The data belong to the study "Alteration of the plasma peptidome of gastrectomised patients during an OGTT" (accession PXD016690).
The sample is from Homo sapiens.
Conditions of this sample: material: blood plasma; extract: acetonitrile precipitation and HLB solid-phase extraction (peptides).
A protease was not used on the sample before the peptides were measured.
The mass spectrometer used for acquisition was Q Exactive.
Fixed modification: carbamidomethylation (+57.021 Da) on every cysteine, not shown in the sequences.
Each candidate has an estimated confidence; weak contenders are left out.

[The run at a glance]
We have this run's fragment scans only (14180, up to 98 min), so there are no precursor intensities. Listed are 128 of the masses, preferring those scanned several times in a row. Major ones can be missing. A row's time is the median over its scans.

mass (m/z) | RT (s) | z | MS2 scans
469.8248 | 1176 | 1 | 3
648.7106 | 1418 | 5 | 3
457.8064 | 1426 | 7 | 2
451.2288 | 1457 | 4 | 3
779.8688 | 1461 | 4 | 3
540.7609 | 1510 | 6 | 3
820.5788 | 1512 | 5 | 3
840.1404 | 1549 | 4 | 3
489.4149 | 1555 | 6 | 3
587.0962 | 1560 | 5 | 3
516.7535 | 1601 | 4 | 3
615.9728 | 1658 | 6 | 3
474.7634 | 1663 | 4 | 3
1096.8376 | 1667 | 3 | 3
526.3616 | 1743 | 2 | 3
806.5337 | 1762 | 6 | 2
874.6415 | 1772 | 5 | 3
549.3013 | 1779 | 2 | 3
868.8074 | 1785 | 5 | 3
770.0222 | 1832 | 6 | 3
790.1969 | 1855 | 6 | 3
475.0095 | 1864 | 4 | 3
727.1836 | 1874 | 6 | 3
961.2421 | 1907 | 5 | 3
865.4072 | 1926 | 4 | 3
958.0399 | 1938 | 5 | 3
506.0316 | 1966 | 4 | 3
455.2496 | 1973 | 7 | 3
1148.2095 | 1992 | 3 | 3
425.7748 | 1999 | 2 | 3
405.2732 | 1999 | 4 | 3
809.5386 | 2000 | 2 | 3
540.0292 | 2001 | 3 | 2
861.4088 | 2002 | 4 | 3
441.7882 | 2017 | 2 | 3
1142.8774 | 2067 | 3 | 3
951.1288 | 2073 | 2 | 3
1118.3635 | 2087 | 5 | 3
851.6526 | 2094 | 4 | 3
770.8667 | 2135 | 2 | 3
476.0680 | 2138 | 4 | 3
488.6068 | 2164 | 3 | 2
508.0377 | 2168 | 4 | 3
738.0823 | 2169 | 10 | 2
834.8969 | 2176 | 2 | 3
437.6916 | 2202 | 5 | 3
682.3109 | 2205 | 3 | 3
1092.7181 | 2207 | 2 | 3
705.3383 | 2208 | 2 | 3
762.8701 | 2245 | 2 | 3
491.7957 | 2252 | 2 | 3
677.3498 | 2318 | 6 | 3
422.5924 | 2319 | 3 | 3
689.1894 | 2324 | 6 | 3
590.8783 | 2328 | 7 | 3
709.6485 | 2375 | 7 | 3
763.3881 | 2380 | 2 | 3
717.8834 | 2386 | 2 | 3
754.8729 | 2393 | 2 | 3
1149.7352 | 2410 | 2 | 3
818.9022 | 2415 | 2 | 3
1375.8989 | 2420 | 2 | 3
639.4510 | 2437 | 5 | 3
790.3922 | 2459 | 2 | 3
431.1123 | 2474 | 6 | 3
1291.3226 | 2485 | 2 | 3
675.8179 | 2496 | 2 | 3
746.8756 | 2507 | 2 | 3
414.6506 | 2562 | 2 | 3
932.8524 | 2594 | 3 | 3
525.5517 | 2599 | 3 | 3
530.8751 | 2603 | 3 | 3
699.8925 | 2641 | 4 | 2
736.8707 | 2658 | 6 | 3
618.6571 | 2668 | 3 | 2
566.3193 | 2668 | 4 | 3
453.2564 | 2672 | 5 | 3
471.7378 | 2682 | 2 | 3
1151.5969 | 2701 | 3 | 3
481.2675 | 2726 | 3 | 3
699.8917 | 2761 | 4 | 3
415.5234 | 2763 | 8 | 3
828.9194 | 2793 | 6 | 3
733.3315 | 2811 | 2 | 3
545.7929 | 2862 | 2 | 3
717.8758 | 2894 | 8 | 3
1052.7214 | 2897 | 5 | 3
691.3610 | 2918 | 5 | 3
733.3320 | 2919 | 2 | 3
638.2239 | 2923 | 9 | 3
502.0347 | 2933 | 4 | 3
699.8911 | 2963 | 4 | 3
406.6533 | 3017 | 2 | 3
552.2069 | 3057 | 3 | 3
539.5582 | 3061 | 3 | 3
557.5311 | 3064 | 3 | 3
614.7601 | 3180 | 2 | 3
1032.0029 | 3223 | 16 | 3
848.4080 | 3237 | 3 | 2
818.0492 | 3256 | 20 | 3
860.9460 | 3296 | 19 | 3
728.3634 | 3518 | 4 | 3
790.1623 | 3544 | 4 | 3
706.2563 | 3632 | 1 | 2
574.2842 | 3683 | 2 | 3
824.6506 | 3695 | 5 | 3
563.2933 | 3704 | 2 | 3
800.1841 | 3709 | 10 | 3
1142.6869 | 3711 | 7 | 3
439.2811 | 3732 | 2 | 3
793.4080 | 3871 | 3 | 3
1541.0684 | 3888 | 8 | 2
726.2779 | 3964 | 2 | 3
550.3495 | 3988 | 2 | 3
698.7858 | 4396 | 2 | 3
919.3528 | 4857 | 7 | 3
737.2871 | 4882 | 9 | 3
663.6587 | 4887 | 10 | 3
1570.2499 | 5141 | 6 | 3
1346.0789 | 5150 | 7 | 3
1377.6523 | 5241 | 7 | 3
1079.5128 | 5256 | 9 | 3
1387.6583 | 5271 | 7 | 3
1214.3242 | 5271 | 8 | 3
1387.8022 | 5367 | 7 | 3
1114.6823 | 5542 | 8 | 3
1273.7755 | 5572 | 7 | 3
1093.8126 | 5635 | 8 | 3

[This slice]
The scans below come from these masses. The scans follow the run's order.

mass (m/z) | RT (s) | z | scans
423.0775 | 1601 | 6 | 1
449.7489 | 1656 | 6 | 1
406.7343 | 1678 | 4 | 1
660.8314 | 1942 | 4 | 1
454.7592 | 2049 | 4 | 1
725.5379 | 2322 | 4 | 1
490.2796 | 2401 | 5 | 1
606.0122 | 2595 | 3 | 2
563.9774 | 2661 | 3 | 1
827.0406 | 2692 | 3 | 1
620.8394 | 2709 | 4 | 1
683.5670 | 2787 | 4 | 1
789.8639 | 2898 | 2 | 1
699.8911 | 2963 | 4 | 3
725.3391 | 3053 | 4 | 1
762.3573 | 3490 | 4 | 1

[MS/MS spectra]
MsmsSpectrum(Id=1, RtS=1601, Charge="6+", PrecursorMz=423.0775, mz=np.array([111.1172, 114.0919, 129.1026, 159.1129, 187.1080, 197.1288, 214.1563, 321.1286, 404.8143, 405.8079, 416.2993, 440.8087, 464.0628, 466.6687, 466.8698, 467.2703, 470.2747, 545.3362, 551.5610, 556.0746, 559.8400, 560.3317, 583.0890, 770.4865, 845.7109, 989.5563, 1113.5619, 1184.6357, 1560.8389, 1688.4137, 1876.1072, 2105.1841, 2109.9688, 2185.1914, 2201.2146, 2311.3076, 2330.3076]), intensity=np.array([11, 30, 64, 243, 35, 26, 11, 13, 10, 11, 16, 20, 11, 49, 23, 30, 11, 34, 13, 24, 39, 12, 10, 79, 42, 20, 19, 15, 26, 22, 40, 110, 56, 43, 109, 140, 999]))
Candidates, best first:
  SVQLTEKRMDKVGKYPKELRK (prob. 90%)
Peak assignments: y3 at 416.2993; y4 at 545.3362; y6 at 770.4865; y7^2 at 467.2703; y9^2 at 559.8400; y15 at 1876.1072; b2 at 187.1080; y1-H2O at 129.1026; y19-NH3 at 2330.3076; a2 at 159.1129

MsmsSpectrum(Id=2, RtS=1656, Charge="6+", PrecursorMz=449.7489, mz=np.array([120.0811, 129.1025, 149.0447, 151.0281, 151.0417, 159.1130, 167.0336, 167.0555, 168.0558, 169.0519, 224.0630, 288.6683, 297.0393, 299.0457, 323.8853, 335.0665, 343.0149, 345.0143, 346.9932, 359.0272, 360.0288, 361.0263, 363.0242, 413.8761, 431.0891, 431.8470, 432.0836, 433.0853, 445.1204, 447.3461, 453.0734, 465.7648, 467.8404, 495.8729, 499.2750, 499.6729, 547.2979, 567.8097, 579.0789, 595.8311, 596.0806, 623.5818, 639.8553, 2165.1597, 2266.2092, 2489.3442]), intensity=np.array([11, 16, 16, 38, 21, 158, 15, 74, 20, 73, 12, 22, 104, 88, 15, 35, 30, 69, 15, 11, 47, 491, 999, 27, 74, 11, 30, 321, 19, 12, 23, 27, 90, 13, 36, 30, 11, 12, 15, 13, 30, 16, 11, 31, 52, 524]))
Candidates, best first:
  SVQLTEKRMDKVGKYPKELRKC (prob. 90%)
Peak assignments: y4^2 at 288.6683; y7^2 at 465.7648; y8^2 at 547.2979; y10^2 at 639.8553; y17 at 2165.1597; y18 at 2266.2092; y20-H2O at 2489.3442; a2 at 159.1130

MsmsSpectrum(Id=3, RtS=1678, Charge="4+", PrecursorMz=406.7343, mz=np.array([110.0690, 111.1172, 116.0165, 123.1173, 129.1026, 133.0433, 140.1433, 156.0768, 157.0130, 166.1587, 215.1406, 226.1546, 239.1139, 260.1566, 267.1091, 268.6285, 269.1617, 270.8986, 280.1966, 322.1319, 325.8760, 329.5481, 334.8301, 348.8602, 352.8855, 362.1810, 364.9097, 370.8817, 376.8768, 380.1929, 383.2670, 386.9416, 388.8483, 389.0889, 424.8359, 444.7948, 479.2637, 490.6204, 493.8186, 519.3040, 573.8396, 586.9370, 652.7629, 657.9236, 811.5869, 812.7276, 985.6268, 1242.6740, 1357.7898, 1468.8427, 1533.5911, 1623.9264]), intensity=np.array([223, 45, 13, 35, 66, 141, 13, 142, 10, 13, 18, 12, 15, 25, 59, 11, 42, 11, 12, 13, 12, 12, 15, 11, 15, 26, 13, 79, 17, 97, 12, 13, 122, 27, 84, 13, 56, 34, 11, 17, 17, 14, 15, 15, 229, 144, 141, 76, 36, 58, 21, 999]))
Candidates, best first:
  HEIVCPKKLHILH (prob. 99%)
Peak assignments: y1 at 156.0768; y2 at 269.1617; y4 at 519.3040; y4^2 at 260.1566; y7^2 at 444.7948; y8 at 985.6268; y11 at 1357.7898; b2 at 267.1091; b3 at 380.1929; b4 at 479.2637; b10 at 1242.6740; b12 at 1468.8427; b3-H2O at 362.1810; a2 at 239.1139; Imm-H at 110.0690; Imm-C(cam) at 133.0433

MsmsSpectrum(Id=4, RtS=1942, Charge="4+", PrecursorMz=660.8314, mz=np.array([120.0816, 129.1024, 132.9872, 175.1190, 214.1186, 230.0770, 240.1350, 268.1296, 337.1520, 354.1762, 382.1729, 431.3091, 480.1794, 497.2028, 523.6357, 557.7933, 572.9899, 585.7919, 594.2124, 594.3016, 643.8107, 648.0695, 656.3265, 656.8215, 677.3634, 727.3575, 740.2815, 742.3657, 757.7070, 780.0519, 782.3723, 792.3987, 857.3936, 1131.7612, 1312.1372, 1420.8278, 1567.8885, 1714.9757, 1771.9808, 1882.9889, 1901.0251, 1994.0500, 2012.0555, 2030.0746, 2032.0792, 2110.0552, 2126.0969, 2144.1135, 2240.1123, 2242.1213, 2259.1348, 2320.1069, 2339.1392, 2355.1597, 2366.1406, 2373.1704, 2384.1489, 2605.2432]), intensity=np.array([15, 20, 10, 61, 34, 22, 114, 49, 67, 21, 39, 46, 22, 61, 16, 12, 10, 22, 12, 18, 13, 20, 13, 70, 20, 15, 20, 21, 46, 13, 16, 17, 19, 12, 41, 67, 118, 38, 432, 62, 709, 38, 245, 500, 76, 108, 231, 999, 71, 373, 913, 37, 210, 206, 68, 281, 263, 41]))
Candidates, best first:
  (pyro)-QGVNDNEEGFFSARGHRPLDKKR (prob. 99%)
Peak assignments: y1 at 175.1190; y3 at 431.3091; y12 at 1420.8278; y13 at 1567.8885; y14 at 1714.9757; y15 at 1771.9808; y16 at 1901.0251; y17 at 2030.0746; y17^3 at 677.3634; y18 at 2144.1135; y19 at 2259.1348; y20 at 2373.1704; b3 at 268.1296; b4 at 382.1729; b5 at 497.2028; b7 at 740.2815; y17-H2O at 2012.0555; y18-H2O at 2126.0969; y19-NH3 at 2242.1213; y20-H2O at 2355.1597; b5-NH3 at 480.1794; b6-NH3 at 594.2124; b21-H2O at 2320.1069; a3 at 240.1350; a4 at 354.1762; p-H2O^4 at 656.3265; int(VN) at 214.1186; int(ND) at 230.0770; Imm-F at 120.0816

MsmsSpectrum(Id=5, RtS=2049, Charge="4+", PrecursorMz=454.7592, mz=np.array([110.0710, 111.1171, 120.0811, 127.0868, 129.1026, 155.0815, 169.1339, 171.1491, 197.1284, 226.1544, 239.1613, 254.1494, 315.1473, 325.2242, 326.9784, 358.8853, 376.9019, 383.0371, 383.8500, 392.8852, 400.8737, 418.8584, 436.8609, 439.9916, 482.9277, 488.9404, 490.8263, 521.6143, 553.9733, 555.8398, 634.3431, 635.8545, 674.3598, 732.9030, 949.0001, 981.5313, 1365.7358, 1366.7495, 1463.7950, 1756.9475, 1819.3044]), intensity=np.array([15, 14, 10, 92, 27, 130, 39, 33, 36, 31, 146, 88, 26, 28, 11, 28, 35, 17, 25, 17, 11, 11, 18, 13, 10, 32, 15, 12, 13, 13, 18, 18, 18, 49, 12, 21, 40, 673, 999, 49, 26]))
Candidates, best first:
  GPVVPPCPGRIRHFKV (prob. 90%)
Peak assignments: y3^2 at 197.1284; y11 at 1366.7495; y12 at 1463.7950; b2 at 155.0815; b3 at 254.1494; a2 at 127.0868; a3 at 226.1544; Imm-H at 110.0710; Imm-F at 120.0811

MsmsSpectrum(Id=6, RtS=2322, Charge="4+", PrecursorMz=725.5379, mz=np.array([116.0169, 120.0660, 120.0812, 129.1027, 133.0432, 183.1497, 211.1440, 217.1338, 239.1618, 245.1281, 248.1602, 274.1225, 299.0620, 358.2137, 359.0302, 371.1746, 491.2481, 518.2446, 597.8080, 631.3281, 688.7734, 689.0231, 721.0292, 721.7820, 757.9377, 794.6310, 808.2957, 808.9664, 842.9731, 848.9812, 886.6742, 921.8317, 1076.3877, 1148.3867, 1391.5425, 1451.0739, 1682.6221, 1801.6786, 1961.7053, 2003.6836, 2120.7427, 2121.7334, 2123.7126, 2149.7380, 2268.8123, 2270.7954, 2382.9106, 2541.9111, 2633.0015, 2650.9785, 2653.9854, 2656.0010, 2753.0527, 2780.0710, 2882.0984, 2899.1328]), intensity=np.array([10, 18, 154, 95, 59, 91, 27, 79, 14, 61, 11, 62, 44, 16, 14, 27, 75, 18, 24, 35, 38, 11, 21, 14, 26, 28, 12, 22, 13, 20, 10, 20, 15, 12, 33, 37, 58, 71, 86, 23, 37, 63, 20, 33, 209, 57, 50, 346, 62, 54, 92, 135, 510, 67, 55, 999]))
Candidates, best first:
  FPICIFCCGCCHRSKCGMCCKT (prob. 90%)
Peak assignments: y1 at 120.0660; y2 at 248.1602; y14 at 1801.6786; y15 at 1961.7053; y16 at 2121.7334; y17 at 2268.8123; y18^3 at 794.6310; y19 at 2541.9111; y21^4 at 688.7734; b2 at 245.1281; b3 at 358.2137; b4 at 518.2446; b5 at 631.3281; b21 at 2780.0710; a2 at 217.1338; p-H2O^4 at 721.0292; p at 2899.1328; int(PIC) at 371.1746; Imm-F at 120.0812; Imm-C(cam) at 133.0432; y21^4+i at 689.0231

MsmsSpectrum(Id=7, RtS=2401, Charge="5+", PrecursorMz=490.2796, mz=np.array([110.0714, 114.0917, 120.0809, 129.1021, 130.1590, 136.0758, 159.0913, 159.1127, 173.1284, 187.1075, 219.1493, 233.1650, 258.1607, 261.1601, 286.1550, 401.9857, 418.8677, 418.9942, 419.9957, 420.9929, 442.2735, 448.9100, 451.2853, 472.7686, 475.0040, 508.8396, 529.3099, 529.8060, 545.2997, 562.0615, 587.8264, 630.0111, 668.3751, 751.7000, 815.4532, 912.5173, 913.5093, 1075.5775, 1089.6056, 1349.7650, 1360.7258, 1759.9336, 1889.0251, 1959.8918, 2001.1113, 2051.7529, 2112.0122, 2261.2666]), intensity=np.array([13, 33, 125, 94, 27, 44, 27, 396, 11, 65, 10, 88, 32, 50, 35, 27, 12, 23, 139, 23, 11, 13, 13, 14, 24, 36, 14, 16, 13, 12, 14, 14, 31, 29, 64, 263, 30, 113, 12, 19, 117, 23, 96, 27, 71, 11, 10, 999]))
Candidates, best first:
  SVFLIKGDKVWVYPPEKKEKG (prob. 90%)
Peak assignments: y7 at 815.4532; y8 at 912.5173; y9 at 1075.5775; y10^2 at 587.8264; y11 at 1360.7258; y15 at 1759.9336; y16^3 at 630.0111; y17 at 2001.1113; y19 at 2261.2666; b2 at 187.1075; a2 at 159.1127; int(FL-CO) at 233.1650; int(VW-CO) at 258.1607; int(FL) at 261.1601; int(VW) at 286.1550; Imm-F at 120.0809; Imm-Y at 136.0758; Imm-W at 159.0913

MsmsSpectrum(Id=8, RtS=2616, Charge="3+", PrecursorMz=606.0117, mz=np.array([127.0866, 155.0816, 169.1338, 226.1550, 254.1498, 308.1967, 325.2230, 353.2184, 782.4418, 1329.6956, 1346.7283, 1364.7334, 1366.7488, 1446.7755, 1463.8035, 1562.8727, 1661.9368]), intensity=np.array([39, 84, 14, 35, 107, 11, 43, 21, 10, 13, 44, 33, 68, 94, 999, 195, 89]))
The same neutral mass as scan 5, at another charge, but 9 min later. The peaks in common include scan 5's b2, b3, y11 and y12.
Candidates, best first:
  GPVVPPCPGRIRHFKV (prob. 90%)
Peak assignments: y11 at 1366.7488; y12 at 1463.8035; y13 at 1562.8727; y14 at 1661.9368; b2 at 155.0816; b3 at 254.1498; b4 at 353.2184; y12-NH3 at 1446.7755; a2 at 127.0866; a3 at 226.1550; a4 at 325.2230

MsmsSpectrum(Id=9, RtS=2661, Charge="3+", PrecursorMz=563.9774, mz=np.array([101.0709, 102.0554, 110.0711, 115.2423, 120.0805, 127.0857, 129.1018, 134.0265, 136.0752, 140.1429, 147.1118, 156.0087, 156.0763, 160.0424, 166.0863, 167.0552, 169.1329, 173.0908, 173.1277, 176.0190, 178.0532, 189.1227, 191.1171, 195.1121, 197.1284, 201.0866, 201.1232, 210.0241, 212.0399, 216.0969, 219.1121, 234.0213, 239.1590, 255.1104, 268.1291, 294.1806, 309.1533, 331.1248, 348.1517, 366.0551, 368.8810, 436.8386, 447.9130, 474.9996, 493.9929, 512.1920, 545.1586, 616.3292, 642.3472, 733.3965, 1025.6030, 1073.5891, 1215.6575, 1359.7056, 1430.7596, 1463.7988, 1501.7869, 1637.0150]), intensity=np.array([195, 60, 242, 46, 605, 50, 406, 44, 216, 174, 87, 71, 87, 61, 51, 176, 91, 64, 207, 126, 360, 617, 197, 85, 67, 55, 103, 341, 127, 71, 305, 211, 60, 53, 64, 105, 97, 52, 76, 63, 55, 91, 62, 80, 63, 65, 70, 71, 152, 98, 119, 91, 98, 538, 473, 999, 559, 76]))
Candidates, best first:
  FAEEGKKLVAASQAALG (prob. 90%)
Peak assignments: y2 at 189.1227; b2 at 219.1121; b3 at 348.1517; b10 at 1073.5891; b12^2 at 616.3292; b13 at 1359.7056; b14 at 1430.7596; b15 at 1501.7869; a2 at 191.1171; Imm-Q at 101.0709; Imm-E at 102.0554; Imm-F at 120.0805

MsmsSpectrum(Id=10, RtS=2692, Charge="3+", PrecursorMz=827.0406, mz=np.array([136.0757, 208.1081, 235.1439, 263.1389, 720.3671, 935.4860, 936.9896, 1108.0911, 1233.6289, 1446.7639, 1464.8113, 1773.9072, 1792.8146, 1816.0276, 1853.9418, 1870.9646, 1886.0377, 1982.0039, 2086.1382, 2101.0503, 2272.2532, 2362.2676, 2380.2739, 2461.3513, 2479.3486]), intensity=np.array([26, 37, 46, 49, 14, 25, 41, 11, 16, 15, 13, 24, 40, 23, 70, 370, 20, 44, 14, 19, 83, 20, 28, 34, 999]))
Candidates, best first:
  VDSGNDVTDIADDGCPKPPEIAHG (prob. 60%)
  another sequence or form (prob. 40%)
Peak assignments: y7 at 720.3671; y17 at 1792.8146

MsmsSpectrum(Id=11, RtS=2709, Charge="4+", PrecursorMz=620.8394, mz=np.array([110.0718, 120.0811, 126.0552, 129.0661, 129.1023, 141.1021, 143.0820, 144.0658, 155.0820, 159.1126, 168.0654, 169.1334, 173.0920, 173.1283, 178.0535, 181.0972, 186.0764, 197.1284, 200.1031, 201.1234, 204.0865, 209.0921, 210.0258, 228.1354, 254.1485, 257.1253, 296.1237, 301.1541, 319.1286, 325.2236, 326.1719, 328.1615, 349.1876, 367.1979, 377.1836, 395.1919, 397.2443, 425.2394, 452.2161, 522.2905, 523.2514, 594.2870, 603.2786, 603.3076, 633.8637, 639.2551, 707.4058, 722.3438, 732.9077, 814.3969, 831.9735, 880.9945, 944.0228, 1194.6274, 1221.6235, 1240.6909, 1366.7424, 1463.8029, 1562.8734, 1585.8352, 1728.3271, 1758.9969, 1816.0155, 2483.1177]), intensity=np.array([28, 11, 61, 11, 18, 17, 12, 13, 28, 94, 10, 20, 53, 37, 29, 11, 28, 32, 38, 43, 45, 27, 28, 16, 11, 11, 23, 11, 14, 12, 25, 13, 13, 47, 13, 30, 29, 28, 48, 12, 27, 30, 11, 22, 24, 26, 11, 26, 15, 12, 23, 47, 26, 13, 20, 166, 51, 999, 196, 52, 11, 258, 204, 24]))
Relative to scan 8, the neutral mass is about 664.32 Da heavier. Recurring here: scan 8's y11, y12 and y13.
Candidates, best first:
  (pyro)-QPSVGAAAGPVVPPCPGRIRHFKV (prob. 99%)
Peak assignments: y3^2 at 197.1284; y11 at 1366.7424; y12 at 1463.8029; y13 at 1562.8734; y15 at 1758.9969; y16 at 1816.0155; y17^2 at 944.0228; b2 at 209.0921; b3 at 296.1237; b4 at 395.1919; b5 at 452.2161; b6 at 523.2514; b7 at 594.2870; b9 at 722.3438; b4-H2O at 377.1836; a2 at 181.0972; a4 at 367.1979; int(GA) at 129.0661; int(AA) at 143.0820; int(GP) at 155.0820; int(GAA) at 200.1031; int(VGA) at 228.1354; int(GPV) at 254.1485; Imm-H at 110.0718; Imm-F at 120.0811

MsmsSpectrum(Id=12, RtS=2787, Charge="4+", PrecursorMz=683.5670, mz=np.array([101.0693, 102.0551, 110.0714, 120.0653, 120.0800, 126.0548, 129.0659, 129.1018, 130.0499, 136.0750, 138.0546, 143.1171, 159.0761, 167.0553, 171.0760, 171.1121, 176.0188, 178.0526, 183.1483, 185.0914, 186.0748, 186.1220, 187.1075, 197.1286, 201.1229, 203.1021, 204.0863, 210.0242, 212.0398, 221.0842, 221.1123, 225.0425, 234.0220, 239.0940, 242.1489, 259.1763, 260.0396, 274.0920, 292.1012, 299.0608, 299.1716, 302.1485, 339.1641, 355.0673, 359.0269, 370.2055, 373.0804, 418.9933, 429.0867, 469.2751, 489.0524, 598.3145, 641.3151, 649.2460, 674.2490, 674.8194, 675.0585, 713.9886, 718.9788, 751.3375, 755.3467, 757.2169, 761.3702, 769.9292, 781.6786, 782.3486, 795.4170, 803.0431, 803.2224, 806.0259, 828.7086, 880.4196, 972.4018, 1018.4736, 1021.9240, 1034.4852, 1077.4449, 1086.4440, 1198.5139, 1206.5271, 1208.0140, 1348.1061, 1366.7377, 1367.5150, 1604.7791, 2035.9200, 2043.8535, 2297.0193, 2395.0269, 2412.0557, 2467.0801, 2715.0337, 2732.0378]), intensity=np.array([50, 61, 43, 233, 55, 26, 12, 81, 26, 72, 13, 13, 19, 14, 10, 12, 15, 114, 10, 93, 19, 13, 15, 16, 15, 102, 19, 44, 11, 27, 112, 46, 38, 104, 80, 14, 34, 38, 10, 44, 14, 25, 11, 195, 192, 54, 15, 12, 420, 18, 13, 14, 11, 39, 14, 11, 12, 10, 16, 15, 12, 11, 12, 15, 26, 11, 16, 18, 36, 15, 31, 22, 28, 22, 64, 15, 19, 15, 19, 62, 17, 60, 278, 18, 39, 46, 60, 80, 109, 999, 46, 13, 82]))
Candidates, best first:
  AGLQVYNKCWKFEHCNFNDVTT (prob. 90%)
Peak assignments: y1 at 120.0653; y2 at 221.1123; b2 at 129.0659; b3 at 242.1489; b4 at 370.2055; b5 at 469.2751; b16 at 2035.9200; b16^2 at 1018.4736; b18 at 2297.0193; b19 at 2412.0557; b19^2 at 1206.5271; y1-H2O at 102.0551; y2-H2O at 203.1021; b19-NH3 at 2395.0269; a2 at 101.0693; int(GL-CO) at 143.1171; int(GL) at 171.1121; int(VT) at 201.1229; int(GLQ) at 299.1716; Imm-H at 110.0714; Imm-F at 120.0800; Imm-Y at 136.0750

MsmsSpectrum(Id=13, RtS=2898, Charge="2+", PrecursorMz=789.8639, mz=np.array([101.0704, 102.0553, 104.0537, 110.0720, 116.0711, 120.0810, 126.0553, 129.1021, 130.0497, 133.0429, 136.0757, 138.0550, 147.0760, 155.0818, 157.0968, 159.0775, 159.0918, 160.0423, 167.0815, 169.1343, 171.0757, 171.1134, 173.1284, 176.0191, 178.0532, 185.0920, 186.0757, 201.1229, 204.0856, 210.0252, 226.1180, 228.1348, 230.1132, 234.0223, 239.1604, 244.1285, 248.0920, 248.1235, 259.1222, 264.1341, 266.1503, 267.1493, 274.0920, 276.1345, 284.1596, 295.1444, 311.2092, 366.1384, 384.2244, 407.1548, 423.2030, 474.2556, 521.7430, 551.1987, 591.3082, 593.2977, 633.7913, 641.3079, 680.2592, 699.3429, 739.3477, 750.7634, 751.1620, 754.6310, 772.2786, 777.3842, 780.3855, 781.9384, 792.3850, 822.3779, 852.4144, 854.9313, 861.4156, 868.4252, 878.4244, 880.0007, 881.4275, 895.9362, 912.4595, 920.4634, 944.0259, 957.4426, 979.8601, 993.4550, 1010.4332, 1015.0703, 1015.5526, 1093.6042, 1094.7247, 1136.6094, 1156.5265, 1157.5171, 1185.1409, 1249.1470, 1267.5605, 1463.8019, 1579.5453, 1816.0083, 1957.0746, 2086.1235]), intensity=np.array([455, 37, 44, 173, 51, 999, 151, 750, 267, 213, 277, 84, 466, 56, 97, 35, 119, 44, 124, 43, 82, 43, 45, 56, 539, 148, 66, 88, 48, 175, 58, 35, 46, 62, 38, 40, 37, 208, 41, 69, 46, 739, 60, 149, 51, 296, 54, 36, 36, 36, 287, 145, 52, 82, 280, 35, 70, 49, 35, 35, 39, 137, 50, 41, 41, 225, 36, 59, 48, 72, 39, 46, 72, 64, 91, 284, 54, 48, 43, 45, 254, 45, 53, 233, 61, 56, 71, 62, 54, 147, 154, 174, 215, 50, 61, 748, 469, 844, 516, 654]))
Candidates, best first:
  FFQYDTWKQSTQ (prob. 99%)
Peak assignments: y1 at 147.0760; y2 at 248.1235; y5 at 591.3082; y6 at 777.3842; y7 at 878.4244; y8 at 993.4550; y9 at 1156.5265; b2 at 295.1444; b3 at 423.2030; y1-NH3 at 130.0497; y2-H2O at 230.1132; y7-NH3 at 861.4156; y10-NH3 at 1267.5605; y10-H2O^2 at 633.7913; a2 at 267.1493; int(QYD) at 407.1548; Imm-Q at 101.0704; Imm-F at 120.0810; Imm-Y at 136.0757; Imm-W at 159.0918

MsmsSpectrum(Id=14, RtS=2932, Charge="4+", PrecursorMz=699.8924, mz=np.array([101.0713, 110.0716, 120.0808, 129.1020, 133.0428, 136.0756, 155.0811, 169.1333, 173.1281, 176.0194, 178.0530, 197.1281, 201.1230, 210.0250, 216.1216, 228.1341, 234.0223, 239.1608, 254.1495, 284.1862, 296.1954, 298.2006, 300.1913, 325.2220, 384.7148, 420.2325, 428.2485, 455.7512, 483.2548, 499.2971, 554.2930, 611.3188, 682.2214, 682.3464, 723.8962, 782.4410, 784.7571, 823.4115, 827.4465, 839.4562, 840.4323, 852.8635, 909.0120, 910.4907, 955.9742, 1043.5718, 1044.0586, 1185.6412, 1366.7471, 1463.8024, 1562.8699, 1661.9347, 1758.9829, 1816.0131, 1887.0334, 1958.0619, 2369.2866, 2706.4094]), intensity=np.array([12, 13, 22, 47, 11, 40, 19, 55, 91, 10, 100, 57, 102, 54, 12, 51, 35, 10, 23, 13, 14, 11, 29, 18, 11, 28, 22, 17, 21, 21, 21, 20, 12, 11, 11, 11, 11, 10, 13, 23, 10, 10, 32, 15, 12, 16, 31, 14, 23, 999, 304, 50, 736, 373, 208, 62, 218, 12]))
Candidates, best first:
  INQELIQAKKLLQDISEARCKGLQ (prob. 90%)
Peak assignments: y16 at 1887.0334; y17 at 1958.0619; y18^2 at 1043.5718; b2 at 228.1341; b7 at 839.4562; b8 at 910.4907; b20^3 at 784.7571; b21^3 at 827.4465; y4-NH3 at 428.2485; Imm-Q at 101.0713; Imm-C(cam) at 133.0428

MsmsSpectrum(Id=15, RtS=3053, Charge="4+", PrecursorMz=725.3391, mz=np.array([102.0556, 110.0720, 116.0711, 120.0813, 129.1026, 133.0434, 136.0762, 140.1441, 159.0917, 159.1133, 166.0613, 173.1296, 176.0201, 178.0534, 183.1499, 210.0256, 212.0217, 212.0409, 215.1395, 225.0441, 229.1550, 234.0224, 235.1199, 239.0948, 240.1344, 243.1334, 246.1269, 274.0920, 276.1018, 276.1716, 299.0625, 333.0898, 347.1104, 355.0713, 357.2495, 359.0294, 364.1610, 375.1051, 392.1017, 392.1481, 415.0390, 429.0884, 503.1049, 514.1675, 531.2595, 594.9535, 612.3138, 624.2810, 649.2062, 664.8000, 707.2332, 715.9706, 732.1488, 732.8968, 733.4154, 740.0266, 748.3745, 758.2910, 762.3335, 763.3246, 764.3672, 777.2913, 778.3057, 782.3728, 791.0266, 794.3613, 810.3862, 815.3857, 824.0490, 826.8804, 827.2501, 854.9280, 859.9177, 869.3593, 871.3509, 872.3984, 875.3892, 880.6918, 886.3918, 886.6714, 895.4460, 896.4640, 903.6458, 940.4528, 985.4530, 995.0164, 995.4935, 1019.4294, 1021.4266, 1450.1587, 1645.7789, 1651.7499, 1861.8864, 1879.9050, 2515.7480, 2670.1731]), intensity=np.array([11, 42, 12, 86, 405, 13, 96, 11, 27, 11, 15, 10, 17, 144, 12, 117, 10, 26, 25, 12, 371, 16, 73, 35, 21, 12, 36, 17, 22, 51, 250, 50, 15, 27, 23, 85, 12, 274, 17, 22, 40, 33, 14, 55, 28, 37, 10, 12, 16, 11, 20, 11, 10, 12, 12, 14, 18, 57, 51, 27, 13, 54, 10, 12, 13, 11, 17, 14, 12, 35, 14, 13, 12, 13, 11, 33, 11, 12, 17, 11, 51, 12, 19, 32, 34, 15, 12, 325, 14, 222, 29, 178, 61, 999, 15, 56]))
Candidates, best first:
  LEKCCAAADPHECYAKVFDEFKPL (prob. 90%)
Peak assignments: y2 at 229.1550; y3 at 357.2495; y7 at 895.4460; y13 at 1645.7789; y14^3 at 594.9535; y15 at 1879.9050; y15^2 at 940.4528; y22^4 at 664.8000; b2 at 243.1334; b4 at 531.2595; b6 at 762.3335; b9 at 1019.4294; b22 at 2670.1731; y15-H2O at 1861.8864; b8-H2O at 886.3918; a2 at 215.1395; int(PH) at 235.1199; int(FK) at 276.1716; int(PHE) at 364.1610; int(CCA) at 392.1017; int(PHECYA) at 758.2910; Imm-E at 102.0556; Imm-H at 110.0720; Imm-F at 120.0813; Imm-C(cam) at 133.0434; Imm-Y at 136.0762

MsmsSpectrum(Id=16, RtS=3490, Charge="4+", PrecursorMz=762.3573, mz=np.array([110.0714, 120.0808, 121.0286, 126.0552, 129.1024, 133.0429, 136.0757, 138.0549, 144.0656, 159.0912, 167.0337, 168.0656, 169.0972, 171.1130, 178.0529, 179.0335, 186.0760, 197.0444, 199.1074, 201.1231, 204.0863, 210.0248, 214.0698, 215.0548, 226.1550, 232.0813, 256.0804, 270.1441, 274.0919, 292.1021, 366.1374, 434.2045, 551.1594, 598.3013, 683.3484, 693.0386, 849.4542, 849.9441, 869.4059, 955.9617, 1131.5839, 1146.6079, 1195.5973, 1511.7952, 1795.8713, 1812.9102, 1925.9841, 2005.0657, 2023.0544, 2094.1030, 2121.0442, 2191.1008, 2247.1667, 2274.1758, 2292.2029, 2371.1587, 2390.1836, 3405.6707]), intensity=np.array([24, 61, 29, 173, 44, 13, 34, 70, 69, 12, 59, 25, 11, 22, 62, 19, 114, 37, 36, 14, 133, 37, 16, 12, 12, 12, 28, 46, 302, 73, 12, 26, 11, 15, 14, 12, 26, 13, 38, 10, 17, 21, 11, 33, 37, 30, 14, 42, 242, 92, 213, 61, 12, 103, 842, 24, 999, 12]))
Candidates, best first: unknown

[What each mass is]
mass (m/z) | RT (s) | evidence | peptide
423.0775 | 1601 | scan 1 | SVQLTEKRMDKVGKYPKELRK
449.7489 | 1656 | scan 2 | SVQLTEKRMDKVGKYPKELRKC
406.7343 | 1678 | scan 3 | HEIVCPKKLHILH
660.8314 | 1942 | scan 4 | (pyro)-QGVNDNEEGFFSARGHRPLDKKR
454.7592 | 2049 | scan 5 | GPVVPPCPGRIRHFKV
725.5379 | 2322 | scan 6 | FPICIFCCGCCHRSKCGMCCKT
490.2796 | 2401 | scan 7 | SVFLIKGDKVWVYPPEKKEKG
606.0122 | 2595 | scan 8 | GPVVPPCPGRIRHFKV
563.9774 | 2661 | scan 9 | FAEEGKKLVAASQAALG
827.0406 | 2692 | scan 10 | VDSGNDVTDIADDGCPKPPEIAHG (uncertain)
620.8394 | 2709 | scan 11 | (pyro)-QPSVGAAAGPVVPPCPGRIRHFKV
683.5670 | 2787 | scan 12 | AGLQVYNKCWKFEHCNFNDVTT
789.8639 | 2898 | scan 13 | FFQYDTWKQSTQ
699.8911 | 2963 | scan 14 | INQELIQAKKLLQDISEARCKGLQ
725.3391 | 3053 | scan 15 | LEKCCAAADPHECYAKVFDEFKPL
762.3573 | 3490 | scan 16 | unassigned